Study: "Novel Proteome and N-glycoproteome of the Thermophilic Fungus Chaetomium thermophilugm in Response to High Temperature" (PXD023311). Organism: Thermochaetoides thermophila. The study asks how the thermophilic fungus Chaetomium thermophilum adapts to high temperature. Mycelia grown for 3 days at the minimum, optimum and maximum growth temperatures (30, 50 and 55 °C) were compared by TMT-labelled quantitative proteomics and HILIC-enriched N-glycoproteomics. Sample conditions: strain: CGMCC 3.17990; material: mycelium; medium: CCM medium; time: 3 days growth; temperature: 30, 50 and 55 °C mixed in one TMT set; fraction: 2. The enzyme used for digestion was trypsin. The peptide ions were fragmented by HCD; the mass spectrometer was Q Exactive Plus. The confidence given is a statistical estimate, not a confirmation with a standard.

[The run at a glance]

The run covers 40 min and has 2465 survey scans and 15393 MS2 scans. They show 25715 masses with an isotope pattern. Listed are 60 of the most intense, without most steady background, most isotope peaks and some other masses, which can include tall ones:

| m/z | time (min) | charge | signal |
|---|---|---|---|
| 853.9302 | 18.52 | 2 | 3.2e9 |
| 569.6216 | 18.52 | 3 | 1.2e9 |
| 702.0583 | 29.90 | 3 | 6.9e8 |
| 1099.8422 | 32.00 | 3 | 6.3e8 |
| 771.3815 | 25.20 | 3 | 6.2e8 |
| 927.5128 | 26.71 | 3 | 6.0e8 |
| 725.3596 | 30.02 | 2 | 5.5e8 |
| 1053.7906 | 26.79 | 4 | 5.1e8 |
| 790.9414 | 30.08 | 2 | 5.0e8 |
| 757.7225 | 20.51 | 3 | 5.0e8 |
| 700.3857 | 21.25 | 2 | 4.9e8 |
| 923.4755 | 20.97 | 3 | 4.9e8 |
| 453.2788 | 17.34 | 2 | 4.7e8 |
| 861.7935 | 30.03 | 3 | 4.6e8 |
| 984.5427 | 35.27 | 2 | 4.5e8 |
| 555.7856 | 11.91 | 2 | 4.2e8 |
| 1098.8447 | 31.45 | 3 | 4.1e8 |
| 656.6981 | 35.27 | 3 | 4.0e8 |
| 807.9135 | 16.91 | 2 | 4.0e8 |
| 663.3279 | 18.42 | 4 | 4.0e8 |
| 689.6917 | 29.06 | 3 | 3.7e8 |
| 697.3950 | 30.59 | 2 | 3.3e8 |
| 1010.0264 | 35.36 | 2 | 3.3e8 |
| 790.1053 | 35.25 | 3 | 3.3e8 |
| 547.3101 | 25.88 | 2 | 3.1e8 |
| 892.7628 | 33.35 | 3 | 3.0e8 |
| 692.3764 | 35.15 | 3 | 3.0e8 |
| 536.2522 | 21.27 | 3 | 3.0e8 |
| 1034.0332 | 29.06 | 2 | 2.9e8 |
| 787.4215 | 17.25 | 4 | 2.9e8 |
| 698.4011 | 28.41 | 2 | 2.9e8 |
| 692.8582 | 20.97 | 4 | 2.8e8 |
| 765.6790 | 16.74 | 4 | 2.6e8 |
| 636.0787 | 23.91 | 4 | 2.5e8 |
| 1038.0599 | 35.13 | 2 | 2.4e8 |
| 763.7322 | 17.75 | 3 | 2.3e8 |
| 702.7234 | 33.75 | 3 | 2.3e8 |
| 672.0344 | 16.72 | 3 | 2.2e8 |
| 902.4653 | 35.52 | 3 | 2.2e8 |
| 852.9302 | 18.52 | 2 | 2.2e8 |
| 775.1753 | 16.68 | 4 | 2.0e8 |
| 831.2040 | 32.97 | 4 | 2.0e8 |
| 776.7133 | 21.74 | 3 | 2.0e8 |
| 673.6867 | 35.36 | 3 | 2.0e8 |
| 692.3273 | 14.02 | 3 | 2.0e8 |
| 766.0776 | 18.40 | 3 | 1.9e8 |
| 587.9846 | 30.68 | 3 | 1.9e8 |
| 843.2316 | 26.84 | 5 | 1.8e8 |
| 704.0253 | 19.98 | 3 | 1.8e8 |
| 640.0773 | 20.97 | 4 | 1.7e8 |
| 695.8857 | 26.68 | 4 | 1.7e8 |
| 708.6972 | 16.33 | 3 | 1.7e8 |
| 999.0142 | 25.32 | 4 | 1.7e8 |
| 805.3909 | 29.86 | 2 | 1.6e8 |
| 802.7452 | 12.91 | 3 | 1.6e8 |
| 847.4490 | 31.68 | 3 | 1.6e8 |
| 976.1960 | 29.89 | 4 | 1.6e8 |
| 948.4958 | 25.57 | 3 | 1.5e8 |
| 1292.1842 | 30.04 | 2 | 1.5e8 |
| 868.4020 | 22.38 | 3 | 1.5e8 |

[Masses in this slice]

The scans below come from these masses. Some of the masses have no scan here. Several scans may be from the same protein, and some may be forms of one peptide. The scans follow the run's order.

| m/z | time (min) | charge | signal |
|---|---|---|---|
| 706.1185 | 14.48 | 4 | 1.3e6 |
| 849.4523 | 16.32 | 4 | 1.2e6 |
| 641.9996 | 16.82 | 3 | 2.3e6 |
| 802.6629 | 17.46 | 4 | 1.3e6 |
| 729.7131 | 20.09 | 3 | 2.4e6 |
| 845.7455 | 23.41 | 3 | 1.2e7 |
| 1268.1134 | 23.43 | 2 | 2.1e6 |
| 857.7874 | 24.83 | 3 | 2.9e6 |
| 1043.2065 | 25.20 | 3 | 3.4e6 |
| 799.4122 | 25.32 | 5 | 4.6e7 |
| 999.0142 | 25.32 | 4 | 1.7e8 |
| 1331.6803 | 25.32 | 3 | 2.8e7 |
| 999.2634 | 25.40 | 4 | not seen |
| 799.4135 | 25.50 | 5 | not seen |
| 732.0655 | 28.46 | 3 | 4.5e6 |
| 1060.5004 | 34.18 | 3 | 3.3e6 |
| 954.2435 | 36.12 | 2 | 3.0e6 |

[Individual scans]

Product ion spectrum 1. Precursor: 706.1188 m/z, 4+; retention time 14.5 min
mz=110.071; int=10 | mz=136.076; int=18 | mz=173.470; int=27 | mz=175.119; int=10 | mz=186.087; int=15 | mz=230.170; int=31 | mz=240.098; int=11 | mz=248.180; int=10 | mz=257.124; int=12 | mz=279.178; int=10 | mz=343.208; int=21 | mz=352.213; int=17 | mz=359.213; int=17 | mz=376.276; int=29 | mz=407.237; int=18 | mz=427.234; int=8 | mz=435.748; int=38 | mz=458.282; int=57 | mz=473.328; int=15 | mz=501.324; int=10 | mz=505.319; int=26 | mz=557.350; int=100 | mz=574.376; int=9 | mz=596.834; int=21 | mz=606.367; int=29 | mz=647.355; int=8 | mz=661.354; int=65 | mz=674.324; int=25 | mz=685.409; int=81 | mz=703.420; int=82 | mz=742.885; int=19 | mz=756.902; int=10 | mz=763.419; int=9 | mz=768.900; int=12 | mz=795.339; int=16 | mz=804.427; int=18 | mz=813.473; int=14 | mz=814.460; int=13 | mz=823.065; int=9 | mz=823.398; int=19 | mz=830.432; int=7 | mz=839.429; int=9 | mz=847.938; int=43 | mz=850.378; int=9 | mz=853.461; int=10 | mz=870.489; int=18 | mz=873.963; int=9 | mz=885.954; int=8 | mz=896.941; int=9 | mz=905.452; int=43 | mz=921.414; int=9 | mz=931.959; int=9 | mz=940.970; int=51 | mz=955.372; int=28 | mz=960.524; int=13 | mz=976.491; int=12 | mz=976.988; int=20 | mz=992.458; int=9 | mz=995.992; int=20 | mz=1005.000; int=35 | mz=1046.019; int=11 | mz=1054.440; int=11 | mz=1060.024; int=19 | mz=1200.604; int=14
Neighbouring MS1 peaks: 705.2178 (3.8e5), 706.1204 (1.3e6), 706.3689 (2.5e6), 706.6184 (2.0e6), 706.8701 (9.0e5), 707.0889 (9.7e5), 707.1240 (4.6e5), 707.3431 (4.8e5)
Potential peptides:
1) (tmt)-EVVQQGAADSAARPHDEQPTEK(tmt) (0.99)
From: Oligopeptide transporter protein (CTHT_0074600, G0SI59, Chaetomium thermophilum)
Fragment ions: y1 +K(tmt) (376.276), y2 +E (505.319), y3 +T (606.367), y4 +P (703.420), y4++ (352.213), y6 +EQ (960.524), y11++ (768.900), y12++ +A (804.427), y13++ +S (847.938), y14++ +D (905.452), y15++ +A (940.970), y16++ +A (976.491), y17++ +G (1005.000), b1 +(tmt)-E (359.213), b2 +V (458.282), b3 +V (557.350), b4 +Q (685.409), b5 +Q (813.473), b6 +G (870.489), b13++ (756.902), b15++ +PH (873.963), b17++ +DE (995.992), b18++ +Q (1060.024), y4-H2O++ (343.208), y5-H2O++ (407.237), y13-NH3++ (839.429), y14-NH3++ (896.941), y15-H2O++ (931.959), b6-NH3 (853.461), int(QG) (186.087), int(QQ) (257.124), imm H (110.071), tag ion (230.170), y16++ isotope (976.988)

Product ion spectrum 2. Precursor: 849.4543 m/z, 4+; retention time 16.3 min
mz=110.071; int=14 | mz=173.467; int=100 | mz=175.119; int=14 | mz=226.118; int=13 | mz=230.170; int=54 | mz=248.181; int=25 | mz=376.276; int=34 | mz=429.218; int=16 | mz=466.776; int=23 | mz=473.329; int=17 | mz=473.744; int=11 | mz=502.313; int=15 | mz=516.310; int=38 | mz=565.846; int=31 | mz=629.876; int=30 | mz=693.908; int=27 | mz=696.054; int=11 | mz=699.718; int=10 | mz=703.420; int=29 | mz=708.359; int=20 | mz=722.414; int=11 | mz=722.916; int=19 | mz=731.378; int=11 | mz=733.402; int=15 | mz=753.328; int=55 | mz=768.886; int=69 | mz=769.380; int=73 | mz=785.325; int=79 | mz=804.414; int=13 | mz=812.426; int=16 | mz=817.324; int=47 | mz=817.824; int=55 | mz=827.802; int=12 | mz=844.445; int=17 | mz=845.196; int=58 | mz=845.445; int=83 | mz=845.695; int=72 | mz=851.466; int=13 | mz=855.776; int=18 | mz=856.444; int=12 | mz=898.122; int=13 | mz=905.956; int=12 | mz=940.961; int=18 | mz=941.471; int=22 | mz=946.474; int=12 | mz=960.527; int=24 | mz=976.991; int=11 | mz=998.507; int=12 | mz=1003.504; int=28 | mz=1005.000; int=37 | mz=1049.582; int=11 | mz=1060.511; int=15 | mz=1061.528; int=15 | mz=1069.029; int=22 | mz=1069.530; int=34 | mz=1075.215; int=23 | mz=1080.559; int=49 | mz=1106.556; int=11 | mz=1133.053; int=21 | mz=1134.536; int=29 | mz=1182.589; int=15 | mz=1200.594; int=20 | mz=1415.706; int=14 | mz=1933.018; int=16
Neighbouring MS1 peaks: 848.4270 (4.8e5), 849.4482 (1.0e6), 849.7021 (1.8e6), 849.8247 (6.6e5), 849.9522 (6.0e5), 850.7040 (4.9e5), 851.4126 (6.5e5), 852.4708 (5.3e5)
Compared with scan 1, the neutral mass is about 573.34 Da heavier. The peaks in common include that scan's y1, y4, y6, y12++, y15++ and y17++.
Potential peptides:
1) (tmt)-SEK(tmt)EVVQQGAADSAARPHDEQPTEK(tmt) (0.99)
From: Oligopeptide transporter protein (CTHT_0074600, G0SI59, Chaetomium thermophilum)
Fragment ions: y1 +K(tmt) (376.276), y4 +PTE (703.420), y6 +EQ (960.527), y12++ (804.414), y15++ +ADS (940.961), y17++ +GA (1005.000), y18++ +Q (1069.029), y19++ +Q (1133.053), y20++ +V (1182.589), b4++ (466.776), b5++ +V (516.310), b6++ +V (565.846), b7++ +Q (629.876), b8++ +Q (693.908), b9++ +G (722.414), b16+++ (696.054), b19+++ +PHD (812.426), b21+++ +EQ (898.122), y18-NH3++ (1060.511), parent-NH3++++ (845.196), imm H (110.071), tag ion (230.170), parent-NH3++++ isotope (845.445), parent-NH3++++ 2nd isotope (845.695), y15++ isotope (941.471), y18++ isotope (1069.530)

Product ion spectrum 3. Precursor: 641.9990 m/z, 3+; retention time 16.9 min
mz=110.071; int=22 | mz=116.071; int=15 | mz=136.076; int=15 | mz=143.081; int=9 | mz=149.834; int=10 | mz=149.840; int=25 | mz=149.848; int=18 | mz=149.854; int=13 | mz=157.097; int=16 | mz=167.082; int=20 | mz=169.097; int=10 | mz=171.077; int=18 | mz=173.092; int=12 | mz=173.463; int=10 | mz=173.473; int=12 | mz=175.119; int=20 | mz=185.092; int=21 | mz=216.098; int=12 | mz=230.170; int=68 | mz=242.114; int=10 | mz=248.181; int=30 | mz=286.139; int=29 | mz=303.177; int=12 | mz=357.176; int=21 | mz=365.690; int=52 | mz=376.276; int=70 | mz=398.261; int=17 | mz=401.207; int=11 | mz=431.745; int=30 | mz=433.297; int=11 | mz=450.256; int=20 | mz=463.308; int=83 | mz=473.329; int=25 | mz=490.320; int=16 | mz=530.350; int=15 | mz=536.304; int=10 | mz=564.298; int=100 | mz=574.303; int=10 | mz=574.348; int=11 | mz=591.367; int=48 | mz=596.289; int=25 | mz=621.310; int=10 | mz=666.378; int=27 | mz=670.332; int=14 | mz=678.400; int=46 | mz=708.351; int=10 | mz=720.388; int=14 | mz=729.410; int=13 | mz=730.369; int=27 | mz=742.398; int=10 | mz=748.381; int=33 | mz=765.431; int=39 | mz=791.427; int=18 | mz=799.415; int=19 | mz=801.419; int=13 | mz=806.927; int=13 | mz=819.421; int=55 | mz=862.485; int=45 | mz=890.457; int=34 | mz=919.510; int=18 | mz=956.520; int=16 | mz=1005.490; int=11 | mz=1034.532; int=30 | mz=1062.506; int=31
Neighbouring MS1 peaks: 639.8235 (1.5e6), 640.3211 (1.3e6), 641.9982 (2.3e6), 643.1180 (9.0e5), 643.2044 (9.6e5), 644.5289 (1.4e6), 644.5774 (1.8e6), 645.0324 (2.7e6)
Potential peptides:
1) (tmt)-GYNPSAAN(deam)GPSSQSK(tmt) (0.99)
From: Vacuolar protein sorting-associated protein 27 (CTHT_0044300, G0S926, Chaetomium thermophilum)
Fragment ions: y1 +K(tmt) (376.276), y2 +S (463.308), y3 +Q (591.367), y4 +S (678.400), y5 +S (765.431), y6 +P (862.485), y6++ (431.745), y7 +G (919.510), y8 +N(deam) (1034.532), b2 +(tmt)-GY (450.256), b3 +N (564.298), b5 +PS (748.381), b6 +A (819.421), b7 +A (890.457), b8 +N(deam) (1005.490), b9 +G (1062.506), b5-H2O (730.369), a3 (536.304), a5 (720.388), a6 (791.427), int(AA) (143.081), int(PS-CO) (157.097), int(PS-H2O) (167.082), int(PS) (185.092), int(SQ) (216.098), int(GPS) (242.114), imm Y (136.076), tag ion (230.170)

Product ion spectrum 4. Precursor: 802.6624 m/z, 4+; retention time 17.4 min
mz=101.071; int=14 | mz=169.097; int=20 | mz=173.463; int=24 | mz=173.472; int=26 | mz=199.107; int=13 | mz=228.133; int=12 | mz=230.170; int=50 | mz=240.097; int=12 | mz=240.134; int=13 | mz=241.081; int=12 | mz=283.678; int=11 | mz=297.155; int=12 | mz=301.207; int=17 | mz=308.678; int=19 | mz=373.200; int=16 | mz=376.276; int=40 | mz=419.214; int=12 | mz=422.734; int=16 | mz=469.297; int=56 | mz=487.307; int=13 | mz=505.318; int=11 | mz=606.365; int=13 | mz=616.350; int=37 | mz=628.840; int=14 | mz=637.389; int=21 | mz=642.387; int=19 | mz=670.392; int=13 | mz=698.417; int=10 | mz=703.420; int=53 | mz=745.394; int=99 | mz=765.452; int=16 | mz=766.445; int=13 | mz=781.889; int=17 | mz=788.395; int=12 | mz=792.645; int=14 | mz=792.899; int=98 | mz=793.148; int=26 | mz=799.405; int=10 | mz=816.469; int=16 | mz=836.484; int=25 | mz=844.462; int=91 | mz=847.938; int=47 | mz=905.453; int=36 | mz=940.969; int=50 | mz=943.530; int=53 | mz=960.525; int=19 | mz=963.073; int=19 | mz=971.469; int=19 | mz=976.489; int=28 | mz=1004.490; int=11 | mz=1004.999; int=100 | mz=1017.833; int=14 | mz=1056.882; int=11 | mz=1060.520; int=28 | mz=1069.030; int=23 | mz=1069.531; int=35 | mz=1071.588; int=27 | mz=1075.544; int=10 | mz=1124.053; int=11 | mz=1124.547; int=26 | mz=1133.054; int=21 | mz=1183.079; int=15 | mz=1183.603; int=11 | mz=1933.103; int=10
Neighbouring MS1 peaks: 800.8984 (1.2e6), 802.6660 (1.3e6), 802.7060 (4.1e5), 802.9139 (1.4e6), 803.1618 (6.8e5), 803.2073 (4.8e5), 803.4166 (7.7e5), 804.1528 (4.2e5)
Against scan 2, the neutral mass is about 187.17 Da lighter. Shared peaks include scan 2's y1, y4, y6, y15++, y17++, y18++ and y19++. Moved by the same mass, divided by the ion's charge: scan 2's b4++ to 373.200, b5++ to 422.734, b9++ to 628.840.
Potential peptides:
1) (ac)-SEK(tmt)EVVQQGAADSAARPHDEQPTEK(tmt) (0.99)
From: Oligopeptide transporter protein (CTHT_0074600, G0SI59, Chaetomium thermophilum)
Fragment ions: y1 +K(tmt) (376.276), y2 +E (505.318), y3 +T (606.365), y4 +P (703.420), y6 +EQ (960.525), y7 +D (1075.544), y13++ (847.938), y14++ +D (905.453), y15++ +A (940.969), y16++ +A (976.489), y17++ +G (1004.999), y18++ +Q (1069.030), y19++ +Q (1133.054), b3 +(ac)-SEK(tmt) (616.350), b3++ (308.678), b4 +E (745.394), b4++ (373.200), b5 +V (844.462), b5++ (422.734), b6 +V (943.530), b7 +Q (1071.588), b9++ +QG (628.840), y2-H2O (487.307), y18-NH3++ (1060.520), y19-H2O++ (1124.053), b2-H2O (241.081), a5 (816.469), int(PT) (199.107), int(VQ) (228.133), imm Q (101.071), tag ion (230.170), y18++ isotope (1069.531), y19-H2O++ isotope (1124.547)

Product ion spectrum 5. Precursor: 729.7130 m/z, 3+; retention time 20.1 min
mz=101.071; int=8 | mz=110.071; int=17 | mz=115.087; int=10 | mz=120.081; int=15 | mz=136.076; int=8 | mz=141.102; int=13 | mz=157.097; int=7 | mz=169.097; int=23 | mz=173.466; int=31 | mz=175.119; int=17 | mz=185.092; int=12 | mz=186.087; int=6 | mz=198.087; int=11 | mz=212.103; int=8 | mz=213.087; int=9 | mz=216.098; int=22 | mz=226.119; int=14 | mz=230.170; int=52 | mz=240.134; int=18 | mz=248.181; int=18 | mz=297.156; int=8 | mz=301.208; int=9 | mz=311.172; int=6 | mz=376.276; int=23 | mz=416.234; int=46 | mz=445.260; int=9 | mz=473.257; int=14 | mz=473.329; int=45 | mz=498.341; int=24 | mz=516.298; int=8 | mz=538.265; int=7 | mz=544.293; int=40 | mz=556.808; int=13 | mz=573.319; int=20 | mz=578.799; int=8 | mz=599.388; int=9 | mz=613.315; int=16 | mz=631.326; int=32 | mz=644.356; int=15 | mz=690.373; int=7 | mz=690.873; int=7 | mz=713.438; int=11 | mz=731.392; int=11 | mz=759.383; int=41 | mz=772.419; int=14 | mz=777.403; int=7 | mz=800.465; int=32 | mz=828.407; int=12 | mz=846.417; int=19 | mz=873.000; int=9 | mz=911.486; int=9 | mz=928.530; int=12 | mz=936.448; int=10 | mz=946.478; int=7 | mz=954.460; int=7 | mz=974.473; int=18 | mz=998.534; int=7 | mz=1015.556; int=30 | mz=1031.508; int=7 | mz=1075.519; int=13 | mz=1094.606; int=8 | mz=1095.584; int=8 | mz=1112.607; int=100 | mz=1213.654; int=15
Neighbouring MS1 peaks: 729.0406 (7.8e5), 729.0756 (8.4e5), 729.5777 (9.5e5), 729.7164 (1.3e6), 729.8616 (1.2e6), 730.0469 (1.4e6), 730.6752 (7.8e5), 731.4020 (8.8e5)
Potential peptides:
1) (tmt)-AN(deam)GASQSQTPSQSNTPLLR (0.99)
From: Threonine dehydratase (CTHT_0048140, G0SAX5, Chaetomium thermophilum)
Fragment ions: y1 +R (175.119), y4 +PLL (498.341), y5 +T (599.388), y6 +N (713.438), y7 +S (800.465), y8 +Q (928.530), y9 +S (1015.556), y10 +P (1112.607), y10++ (556.808), y11 +T (1213.654), b1 +(tmt)-A (301.208), b2 +N(deam) (416.234), b3 +G (473.257), b4 +A (544.293), b5 +S (631.326), b6 +Q (759.383), b7 +S (846.417), b8 +Q (974.473), b9 +T (1075.519), y9-NH3 (998.534), y10-H2O (1094.606), y10-NH3 (1095.584), b5-H2O (613.315), b7-H2O (828.407), a3 (445.260), a4 (516.298), a6 (731.392), a8 (946.478), int(PS-CO) (157.097), int(PS) (185.092), int(SQ-H2O) (198.087), int(SQ) (216.098), imm Q (101.071), tag ion (230.170)

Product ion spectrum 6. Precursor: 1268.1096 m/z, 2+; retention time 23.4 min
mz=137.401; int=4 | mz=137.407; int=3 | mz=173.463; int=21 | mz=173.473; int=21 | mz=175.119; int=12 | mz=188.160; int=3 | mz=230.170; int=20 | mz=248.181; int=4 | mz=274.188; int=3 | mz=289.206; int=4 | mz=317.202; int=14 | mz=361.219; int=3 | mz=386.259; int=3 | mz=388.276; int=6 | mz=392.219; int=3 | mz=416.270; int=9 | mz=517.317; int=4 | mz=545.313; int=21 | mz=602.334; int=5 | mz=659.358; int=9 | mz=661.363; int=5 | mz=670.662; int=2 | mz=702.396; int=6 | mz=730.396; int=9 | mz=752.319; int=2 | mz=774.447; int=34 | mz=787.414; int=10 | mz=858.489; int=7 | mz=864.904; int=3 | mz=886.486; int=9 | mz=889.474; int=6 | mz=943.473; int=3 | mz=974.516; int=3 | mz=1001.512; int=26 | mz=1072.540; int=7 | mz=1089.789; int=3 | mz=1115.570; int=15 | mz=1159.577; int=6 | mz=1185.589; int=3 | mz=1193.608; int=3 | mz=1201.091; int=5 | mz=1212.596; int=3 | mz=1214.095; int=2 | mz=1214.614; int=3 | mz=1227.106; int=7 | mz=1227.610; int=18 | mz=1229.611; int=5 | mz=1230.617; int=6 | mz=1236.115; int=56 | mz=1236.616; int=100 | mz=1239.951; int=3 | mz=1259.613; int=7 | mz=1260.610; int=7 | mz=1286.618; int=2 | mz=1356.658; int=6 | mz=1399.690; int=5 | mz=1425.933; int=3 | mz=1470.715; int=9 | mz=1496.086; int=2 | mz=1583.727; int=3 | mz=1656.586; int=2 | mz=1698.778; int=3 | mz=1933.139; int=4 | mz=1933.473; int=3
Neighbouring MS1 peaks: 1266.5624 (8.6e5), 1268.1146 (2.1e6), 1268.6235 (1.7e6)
Potential peptides:
1) (tmt)-SVEGGAGVDASM(ox)NPEDLATQSVR (0.99)
From: Septin-type G domain-containing protein (CTHT_0011000, G0S0R8, Chaetomium thermophilum)
Fragment ions: y1 +R (175.119), y2 +V (274.188), y3 +S (361.219), y6 +ATQ (661.363), y7 +L (774.447), y8 +D (889.474), y10 +PE (1115.570), y11 +N (1229.611), b1 +(tmt)-S (317.202), b2 +V (416.270), b3 +E (545.313), b4 +G (602.334), b5 +G (659.358), b6 +A (730.396), b7 +G (787.414), b8 +V (886.486), b9 +D (1001.512), b10 +A (1072.540), b11 +S (1159.577), y11-NH3 (1212.596), y13-CH4SO (1399.690), y14-CH4SO (1470.715), b13-CH4SO (1356.658), a1 (289.206), a2 (388.276), a3 (517.317), a6 (702.396), a8 (858.489), parent-CH4SO++ (1236.115), tag ion (230.170), y11 isotope (1230.617), parent-CH4SO++ isotope (1236.616)

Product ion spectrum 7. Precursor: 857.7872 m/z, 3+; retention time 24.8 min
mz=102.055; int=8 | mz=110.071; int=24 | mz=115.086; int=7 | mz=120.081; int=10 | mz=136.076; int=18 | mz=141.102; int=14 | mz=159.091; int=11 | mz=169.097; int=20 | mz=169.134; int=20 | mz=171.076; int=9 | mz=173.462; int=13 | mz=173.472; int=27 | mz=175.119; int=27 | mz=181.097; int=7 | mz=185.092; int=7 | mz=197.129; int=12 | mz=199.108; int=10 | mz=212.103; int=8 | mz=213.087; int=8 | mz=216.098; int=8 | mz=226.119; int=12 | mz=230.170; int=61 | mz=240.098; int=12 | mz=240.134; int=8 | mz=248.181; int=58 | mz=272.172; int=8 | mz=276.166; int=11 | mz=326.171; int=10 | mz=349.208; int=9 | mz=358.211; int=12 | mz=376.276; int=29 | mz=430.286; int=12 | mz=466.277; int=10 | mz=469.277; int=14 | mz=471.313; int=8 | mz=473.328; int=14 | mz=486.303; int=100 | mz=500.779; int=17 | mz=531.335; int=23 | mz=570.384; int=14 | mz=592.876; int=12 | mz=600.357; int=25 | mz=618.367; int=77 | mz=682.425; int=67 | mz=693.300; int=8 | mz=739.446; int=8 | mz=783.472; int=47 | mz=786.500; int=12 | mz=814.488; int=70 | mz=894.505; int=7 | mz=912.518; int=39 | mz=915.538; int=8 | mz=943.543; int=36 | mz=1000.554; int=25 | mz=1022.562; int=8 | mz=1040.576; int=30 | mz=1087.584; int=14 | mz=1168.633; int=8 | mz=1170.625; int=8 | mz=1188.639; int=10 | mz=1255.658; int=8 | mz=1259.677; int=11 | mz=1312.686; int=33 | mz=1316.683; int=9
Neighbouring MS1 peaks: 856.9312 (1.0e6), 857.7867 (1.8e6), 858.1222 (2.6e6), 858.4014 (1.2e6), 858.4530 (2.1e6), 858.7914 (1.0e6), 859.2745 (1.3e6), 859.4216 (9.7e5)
Potential peptides:
1) (tmt)-SITSPVEGSTAGSQQETPVPLTR (0.99)
From: Dihydrolipoamide acetyltransferase component of pyruvate dehydrogenase complex (CTHT_0009610, G0S0D3, Chaetomium thermophilum)
Fragment ions: y1 +R (175.119), y2 +T (276.166), y4 +PL (486.303), y6 +PV (682.425), y7 +T (783.472), y8 +E (912.518), y9 +Q (1040.576), y10 +Q (1168.633), y11 +S (1255.658), y12 +G (1312.686), b2 +(tmt)-SI (430.286), b3 +T (531.335), b4 +S (618.367), b6 +PV (814.488), b8 +EG (1000.554), b9 +S (1087.584), b10 +T (1188.639), b11 +A (1259.677), b12 +G (1316.683), y4-NH3 (469.277), y8-H2O (894.505), y9-H2O (1022.562), b4-H2O (600.357), b10-H2O (1170.625), int(PV-CO) (169.134), int(TP-H2O) (181.097), int(SP) (185.092), int(PV) (197.129), int(TP) (199.108), int(SQ) (216.098), int(PVE) (326.171), imm E (102.055), tag ion (230.170)

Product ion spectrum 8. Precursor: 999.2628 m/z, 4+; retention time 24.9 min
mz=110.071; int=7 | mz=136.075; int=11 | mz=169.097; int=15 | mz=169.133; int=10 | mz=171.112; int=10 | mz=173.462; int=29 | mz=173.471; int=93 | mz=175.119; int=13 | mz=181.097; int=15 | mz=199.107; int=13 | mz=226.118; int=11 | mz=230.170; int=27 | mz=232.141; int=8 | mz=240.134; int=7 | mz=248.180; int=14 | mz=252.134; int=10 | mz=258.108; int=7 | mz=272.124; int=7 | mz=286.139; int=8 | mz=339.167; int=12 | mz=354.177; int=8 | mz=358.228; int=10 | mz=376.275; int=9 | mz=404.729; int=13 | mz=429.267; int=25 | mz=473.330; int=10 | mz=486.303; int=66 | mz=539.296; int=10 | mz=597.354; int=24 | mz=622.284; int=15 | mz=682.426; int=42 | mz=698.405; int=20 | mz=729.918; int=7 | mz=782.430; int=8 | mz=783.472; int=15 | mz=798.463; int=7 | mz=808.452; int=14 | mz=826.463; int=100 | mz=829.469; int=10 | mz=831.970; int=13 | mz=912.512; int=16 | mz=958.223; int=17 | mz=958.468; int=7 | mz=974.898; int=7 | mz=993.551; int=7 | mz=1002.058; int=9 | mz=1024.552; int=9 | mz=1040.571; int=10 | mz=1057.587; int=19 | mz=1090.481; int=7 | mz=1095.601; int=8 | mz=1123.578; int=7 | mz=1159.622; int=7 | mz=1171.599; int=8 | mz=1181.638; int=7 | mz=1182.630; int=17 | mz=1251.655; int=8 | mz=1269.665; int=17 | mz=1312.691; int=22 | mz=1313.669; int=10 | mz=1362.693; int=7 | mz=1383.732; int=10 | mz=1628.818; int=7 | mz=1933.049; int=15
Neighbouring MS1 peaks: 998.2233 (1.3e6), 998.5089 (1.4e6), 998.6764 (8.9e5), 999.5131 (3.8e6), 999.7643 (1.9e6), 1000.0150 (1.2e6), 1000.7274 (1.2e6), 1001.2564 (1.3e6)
Potential peptides:
1) (tmt)-QAPATQPTASSPTPSSITSPVEGSTAGSQQETPVPLTR at M+1 (0.99)
From: Dihydrolipoamide acetyltransferase component of pyruvate dehydrogenase complex (CTHT_0009610, G0S0D3, Chaetomium thermophilum)
Fragment ions: y1 +R (175.119), y4 +PLT (486.303), y6 +PV (682.426), y7 +T (783.472), y8 +E (912.512), y9 +Q (1040.571), y12 +GSQ (1312.691), y13 +A (1383.732), y16 +GST (1628.818), y23++ (1171.599), y27++ (1362.693), b1 +(tmt)-Q (358.228), b2 +A (429.267), b4 +PA (597.354), b5 +T (698.405), b6 +Q (826.463), b8 +PT (1024.552), b9 +A (1095.601), b10 +S (1182.630), b11 +S (1269.665), b6-H2O (808.452), b11-H2O (1251.655), a6 (798.463), int(AP) (169.097), int(PT-CO) (171.112), int(PT-H2O) (181.097), int(PT) (199.107), int(QP) (226.118), int(APA) (240.134), int(QE) (258.108), int(SSP) (272.124), int(SPT) (286.139), tag ion (230.170)

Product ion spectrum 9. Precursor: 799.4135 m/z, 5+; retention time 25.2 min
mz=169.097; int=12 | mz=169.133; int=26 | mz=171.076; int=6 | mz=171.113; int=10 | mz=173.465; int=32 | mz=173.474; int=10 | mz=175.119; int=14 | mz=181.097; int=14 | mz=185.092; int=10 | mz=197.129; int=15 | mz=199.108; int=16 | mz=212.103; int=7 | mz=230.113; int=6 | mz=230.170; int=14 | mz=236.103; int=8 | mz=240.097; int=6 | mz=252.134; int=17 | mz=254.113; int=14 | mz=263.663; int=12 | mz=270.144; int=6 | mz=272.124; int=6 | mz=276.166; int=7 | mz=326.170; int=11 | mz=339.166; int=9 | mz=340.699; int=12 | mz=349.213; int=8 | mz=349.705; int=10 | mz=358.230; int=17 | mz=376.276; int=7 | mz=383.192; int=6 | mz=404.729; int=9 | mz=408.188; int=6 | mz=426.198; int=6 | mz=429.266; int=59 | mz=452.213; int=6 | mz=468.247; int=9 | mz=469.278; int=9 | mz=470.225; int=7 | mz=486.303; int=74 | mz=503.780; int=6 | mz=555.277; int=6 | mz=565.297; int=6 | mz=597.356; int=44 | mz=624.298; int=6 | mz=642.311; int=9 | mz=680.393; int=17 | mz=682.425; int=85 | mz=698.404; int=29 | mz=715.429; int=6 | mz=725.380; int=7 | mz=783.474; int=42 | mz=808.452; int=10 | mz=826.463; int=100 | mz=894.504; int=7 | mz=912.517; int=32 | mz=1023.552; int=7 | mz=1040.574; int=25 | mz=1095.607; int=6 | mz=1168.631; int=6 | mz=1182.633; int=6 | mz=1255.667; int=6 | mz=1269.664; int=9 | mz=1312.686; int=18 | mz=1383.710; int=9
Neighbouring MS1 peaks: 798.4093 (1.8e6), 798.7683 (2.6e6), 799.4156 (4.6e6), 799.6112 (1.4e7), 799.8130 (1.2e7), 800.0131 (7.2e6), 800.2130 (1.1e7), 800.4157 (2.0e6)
Relative to scan 7, this peptide measures about 1421.69 Da heavier. Recurring here: that scan's y4, y6, y7, y8, y9, y10, y11 and y12.
Potential peptides:
1) (tmt)-QAPATQPTASSPTPSSITSPVEGSTAGSQQETPVPLTR (0.99)
From: Dihydrolipoamide acetyltransferase component of pyruvate dehydrogenase complex (CTHT_0009610, G0S0D3, Chaetomium thermophilum)
Fragment ions: y1 +R (175.119), y2 +T (276.166), y4 +PL (486.303), y6 +PV (682.425), y7 +T (783.474), y8 +E (912.517), y9 +Q (1040.574), y10 +Q (1168.631), y11 +S (1255.667), y12 +G (1312.686), b1 +(tmt)-Q (358.230), b2 +A (429.266), b4 +PA (597.356), b5 +T (698.404), b6 +Q (826.463), b9 +PTA (1095.607), b10 +S (1182.633), b11 +S (1269.664), y4-NH3 (469.278), y8-H2O (894.504), y9-NH3 (1023.552), b5-H2O (680.393), b6-H2O (808.452), int(AP) (169.097), int(PV-CO) (169.133), int(PT-CO) (171.113), int(PT-H2O) (181.097), int(SP) (185.092), int(PV) (197.129), int(PT) (199.108), int(TQ-H2O) (212.103), int(TQ) (230.113), int(PAT-H2O) (252.134), int(SSP-H2O) (254.113), int(PAT) (270.144), int(SSP) (272.124), int(PVE) (326.170), int(SPTP) (383.192), int(PTPSS) (470.225), tag ion (230.170)

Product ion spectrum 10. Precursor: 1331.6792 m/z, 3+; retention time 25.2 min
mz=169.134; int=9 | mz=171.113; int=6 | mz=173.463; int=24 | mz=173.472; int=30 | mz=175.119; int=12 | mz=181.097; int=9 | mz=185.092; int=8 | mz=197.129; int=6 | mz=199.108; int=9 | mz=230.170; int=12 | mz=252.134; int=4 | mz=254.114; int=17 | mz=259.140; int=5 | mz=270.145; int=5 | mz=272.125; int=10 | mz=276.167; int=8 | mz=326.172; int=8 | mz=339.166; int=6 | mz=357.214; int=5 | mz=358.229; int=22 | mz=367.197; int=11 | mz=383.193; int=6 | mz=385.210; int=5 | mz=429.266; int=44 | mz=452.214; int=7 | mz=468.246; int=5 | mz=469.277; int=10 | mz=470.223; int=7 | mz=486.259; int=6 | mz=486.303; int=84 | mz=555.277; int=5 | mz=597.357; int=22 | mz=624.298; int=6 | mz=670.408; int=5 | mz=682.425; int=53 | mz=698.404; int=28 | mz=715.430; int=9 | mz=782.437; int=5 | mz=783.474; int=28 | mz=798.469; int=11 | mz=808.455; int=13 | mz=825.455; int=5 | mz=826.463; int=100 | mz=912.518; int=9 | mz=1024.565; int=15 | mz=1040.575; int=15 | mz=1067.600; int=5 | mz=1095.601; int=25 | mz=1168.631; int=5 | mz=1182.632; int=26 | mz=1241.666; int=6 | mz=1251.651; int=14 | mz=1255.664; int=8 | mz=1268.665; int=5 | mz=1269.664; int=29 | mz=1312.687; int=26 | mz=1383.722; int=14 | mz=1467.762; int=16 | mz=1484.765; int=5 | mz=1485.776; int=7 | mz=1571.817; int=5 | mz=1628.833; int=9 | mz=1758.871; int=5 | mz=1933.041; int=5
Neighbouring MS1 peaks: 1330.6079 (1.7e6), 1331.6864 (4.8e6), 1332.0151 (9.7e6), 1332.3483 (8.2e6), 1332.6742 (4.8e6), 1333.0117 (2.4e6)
Same neutral mass as scan 9, in a different charge state and at about the same time. Shared peaks include that scan's y4, y6, y7, y8, y9, y10, y11 and y12.
Potential peptides:
1) (tmt)-QAPATQPTASSPTPSSITSPVEGSTAGSQQETPVPLTR (0.99)
From: Dihydrolipoamide acetyltransferase component of pyruvate dehydrogenase complex (CTHT_0009610, G0S0D3, Chaetomium thermophilum)
Fragment ions: y1 +R (175.119), y2 +T (276.167), y4 +PL (486.303), y6 +PV (682.425), y7 +T (783.474), y8 +E (912.518), y9 +Q (1040.575), y10 +Q (1168.631), y11 +S (1255.664), y12 +G (1312.687), y13 +A (1383.722), y14 +T (1484.765), y15 +S (1571.817), y16 +G (1628.833), b1 +(tmt)-Q (358.229), b2 +A (429.266), b4 +PA (597.357), b5 +T (698.404), b6 +Q (826.463), b8 +PT (1024.565), b9 +A (1095.601), b10 +S (1182.632), b11 +S (1269.664), b13 +PT (1467.762), y2-NH3 (259.140), y4-NH3 (469.277), b6-H2O (808.455), b11-H2O (1251.651), a5 (670.408), a6 (798.469), a9 (1067.600), a11 (1241.666), int(PV-CO) (169.134), int(PT-CO) (171.113), int(PT-H2O) (181.097), int(SP) (185.092), int(PV) (197.129), int(PT) (199.108), int(PAT-H2O) (252.134), int(SSP-H2O) (254.114), int(PAT) (270.145), int(SSP) (272.125), int(PVE) (326.172), int(SPTP) (383.193), int(PSSI) (385.210), int(PTPSS) (470.223), int(PSSIT) (486.259), tag ion (230.170), y14 isotope (1485.776)

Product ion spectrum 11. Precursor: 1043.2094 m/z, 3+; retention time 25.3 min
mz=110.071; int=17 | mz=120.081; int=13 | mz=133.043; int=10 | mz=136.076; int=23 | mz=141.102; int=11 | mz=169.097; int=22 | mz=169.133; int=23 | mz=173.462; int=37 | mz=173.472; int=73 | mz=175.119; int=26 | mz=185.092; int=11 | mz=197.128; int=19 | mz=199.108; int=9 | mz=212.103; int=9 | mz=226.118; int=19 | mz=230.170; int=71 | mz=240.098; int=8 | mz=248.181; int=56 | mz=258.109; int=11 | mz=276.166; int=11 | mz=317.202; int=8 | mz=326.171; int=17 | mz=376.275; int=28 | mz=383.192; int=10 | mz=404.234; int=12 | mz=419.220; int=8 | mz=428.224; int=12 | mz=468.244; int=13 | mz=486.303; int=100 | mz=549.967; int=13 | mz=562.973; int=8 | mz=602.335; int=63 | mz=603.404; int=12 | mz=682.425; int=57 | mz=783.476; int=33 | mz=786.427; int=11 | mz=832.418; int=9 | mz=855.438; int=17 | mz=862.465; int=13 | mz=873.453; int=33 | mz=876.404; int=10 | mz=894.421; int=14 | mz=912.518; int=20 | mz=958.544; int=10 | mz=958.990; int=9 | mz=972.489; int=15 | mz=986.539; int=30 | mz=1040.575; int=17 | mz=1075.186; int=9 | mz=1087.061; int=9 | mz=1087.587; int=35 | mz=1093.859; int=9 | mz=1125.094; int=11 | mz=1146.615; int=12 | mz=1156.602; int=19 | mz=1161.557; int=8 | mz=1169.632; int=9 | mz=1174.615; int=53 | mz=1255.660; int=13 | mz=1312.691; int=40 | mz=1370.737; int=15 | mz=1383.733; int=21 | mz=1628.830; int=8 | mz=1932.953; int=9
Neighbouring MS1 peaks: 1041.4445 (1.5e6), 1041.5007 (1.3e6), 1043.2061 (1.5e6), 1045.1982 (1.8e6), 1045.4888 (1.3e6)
Against scan 7, the neutral mass is about 556.27 Da heavier. Shared peaks include scan 7's y2, y4, y6, y7, y8, y9, y11 and y12. Moved by the same mass: scan 7's b2 to 986.539 (b8 here), b3 to 1087.587 (b9 here), b4 to 1174.615 (b10 here), b6 to 1370.737 (b12 here).
Potential peptides:
1) (tmt)-SSPTPSSITSPVEGSTAGSQQETPVPLTR (0.99)
From: Dihydrolipoamide acetyltransferase component of pyruvate dehydrogenase complex (CTHT_0009610, G0S0D3, Chaetomium thermophilum)
Fragment ions: y1 +R (175.119), y2 +T (276.166), y4 +PL (486.303), y6 +PV (682.425), y7 +T (783.476), y8 +E (912.518), y9 +Q (1040.575), y11 +SQ (1255.660), y12 +G (1312.691), y13 +A (1383.733), y16 +GST (1628.830), b1 +(tmt)-S (317.202), b2 +S (404.234), b4 +PT (602.335), b6 +PS (786.427), b7 +S (873.453), b8 +I (986.539), b9 +T (1087.587), b10 +S (1174.615), b12 +PV (1370.737), b7-H2O (855.438), b10-H2O (1156.602), a8 (958.544), a10 (1146.615), int(PV-CO) (169.133), int(SP) (185.092), int(PV) (197.128), int(PT) (199.108), int(QE-H2O) (240.098), int(QE) (258.109), int(PVE) (326.171), int(SPTP) (383.192), tag ion (230.170)

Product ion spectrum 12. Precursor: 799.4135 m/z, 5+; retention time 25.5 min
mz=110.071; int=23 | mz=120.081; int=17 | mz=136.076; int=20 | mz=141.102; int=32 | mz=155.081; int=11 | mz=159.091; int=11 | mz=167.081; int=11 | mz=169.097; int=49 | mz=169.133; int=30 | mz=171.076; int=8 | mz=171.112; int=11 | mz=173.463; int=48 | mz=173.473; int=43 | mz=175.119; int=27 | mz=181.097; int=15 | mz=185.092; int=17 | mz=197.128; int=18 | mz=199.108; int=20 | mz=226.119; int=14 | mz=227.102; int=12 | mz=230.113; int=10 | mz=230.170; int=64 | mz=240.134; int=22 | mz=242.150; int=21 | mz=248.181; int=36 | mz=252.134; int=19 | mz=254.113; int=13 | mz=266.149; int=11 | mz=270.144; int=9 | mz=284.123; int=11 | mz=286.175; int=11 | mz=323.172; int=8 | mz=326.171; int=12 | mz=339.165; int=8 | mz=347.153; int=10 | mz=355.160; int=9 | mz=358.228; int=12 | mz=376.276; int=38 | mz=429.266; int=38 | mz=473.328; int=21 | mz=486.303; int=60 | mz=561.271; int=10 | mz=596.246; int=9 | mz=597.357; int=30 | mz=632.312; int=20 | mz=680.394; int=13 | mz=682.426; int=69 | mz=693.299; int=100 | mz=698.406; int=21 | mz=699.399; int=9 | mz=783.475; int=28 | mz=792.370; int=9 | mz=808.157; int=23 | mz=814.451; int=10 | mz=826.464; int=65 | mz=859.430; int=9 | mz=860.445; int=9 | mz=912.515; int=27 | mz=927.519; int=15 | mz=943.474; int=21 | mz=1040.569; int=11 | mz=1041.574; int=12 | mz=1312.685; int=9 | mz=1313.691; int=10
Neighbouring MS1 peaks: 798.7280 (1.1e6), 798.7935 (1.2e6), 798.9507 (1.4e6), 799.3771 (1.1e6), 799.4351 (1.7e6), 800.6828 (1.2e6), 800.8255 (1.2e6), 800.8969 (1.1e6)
The same precursor as scan 9 and at about the same time. Recurring here: that scan's b6, y1, y4, y6, y7, y8, y9 and y12.
Potential peptides:
1) (tmt)-QAPATQPTASSPTPSSITSPVEGSTAGSQQETPVPLTR (0.90)
From: Dihydrolipoamide acetyltransferase component of pyruvate dehydrogenase complex (CTHT_0009610, G0S0D3, Chaetomium thermophilum)
Fragment ions: y1 +R (175.119), y4 +PLT (486.303), y6 +PV (682.426), y7 +T (783.475), y8 +E (912.515), y9 +Q (1040.569), y12 +GSQ (1312.685), b1 +(tmt)-Q (358.228), b2 +A (429.266), b4 +PA (597.357), b5 +T (698.406), b6 +Q (826.464), b5-H2O (680.394), int(TAG) (230.113), int(APA) (240.134), int(PAT-H2O) (252.134), int(PAT) (270.144), int(PVE) (326.171), tag ion (230.170), y9 isotope (1041.574), y12 isotope (1313.691)

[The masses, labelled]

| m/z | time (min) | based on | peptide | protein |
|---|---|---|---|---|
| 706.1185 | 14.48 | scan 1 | (tmt)-EVVQQGAADSAARPHDEQPTEK(tmt) | Oligopeptide transporter protein (G0SI59) |
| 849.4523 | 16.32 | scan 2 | (tmt)-SEK(tmt)EVVQQGAADSAARPHDEQPTEK(tmt) | Oligopeptide transporter protein (G0SI59) |
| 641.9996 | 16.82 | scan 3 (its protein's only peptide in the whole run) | (tmt)-GYNPSAAN(deam)GPSSQSK(tmt) | Vacuolar protein sorting-associated protein 27 (G0S926) (rests on one peptide) |
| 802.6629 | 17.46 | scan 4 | (ac)-SEK(tmt)EVVQQGAADSAARPHDEQPTEK(tmt) | Oligopeptide transporter protein (G0SI59) |
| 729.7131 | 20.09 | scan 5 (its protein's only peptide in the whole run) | (tmt)-AN(deam)GASQSQTPSQSNTPLLR | Threonine dehydratase (G0SAX5) (rests on one peptide) |
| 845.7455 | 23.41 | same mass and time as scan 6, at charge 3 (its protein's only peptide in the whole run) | (tmt)-SVEGGAGVDASM(ox)NPEDLATQSVR | Septin-type G domain-containing protein (G0S0R8) (rests on one peptide) |
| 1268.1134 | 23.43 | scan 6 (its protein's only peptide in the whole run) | (tmt)-SVEGGAGVDASM(ox)NPEDLATQSVR | Septin-type G domain-containing protein (G0S0R8) (rests on one peptide) |
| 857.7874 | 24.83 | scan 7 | (tmt)-SITSPVEGSTAGSQQETPVPLTR | Dihydrolipoamide acetyltransferase component of pyruvate dehydrogenase complex (G0S0D3) |
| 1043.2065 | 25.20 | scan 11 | (tmt)-SSPTPSSITSPVEGSTAGSQQETPVPLTR | Dihydrolipoamide acetyltransferase component of pyruvate dehydrogenase complex (G0S0D3) |
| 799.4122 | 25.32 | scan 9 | (tmt)-QAPATQPTASSPTPSSITSPVEGSTAGSQQETPVPLTR | Dihydrolipoamide acetyltransferase component of pyruvate dehydrogenase complex (G0S0D3) |
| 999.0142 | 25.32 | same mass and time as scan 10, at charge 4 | (tmt)-QAPATQPTASSPTPSSITSPVEGSTAGSQQETPVPLTR | Dihydrolipoamide acetyltransferase component of pyruvate dehydrogenase complex (G0S0D3) |
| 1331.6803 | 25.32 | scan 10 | (tmt)-QAPATQPTASSPTPSSITSPVEGSTAGSQQETPVPLTR | Dihydrolipoamide acetyltransferase component of pyruvate dehydrogenase complex (G0S0D3) |
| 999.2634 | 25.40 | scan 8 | (tmt)-QAPATQPTASSPTPSSITSPVEGSTAGSQQETPVPLTR at M+1 | Dihydrolipoamide acetyltransferase component of pyruvate dehydrogenase complex (G0S0D3) |
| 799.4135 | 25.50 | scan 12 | (tmt)-QAPATQPTASSPTPSSITSPVEGSTAGSQQETPVPLTR | Dihydrolipoamide acetyltransferase component of pyruvate dehydrogenase complex (G0S0D3) |
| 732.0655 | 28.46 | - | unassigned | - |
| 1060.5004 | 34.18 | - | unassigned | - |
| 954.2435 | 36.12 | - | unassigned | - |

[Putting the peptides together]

- Scans 1, 2 and 4: 2 peptides of Oligopeptide transporter protein (CTHT_0074600, G0SI59, Chaetomium thermophilum). These scans cover residues 2-26 of its 745 residues.
- Scans 7, 8, 9, 10, 11 and 12: 3 peptides of Dihydrolipoamide acetyltransferase component of pyruvate dehydrogenase complex (CTHT_0009610, G0S0D3, Chaetomium thermophilum). These scans cover residues 236-273 of its 512 residues.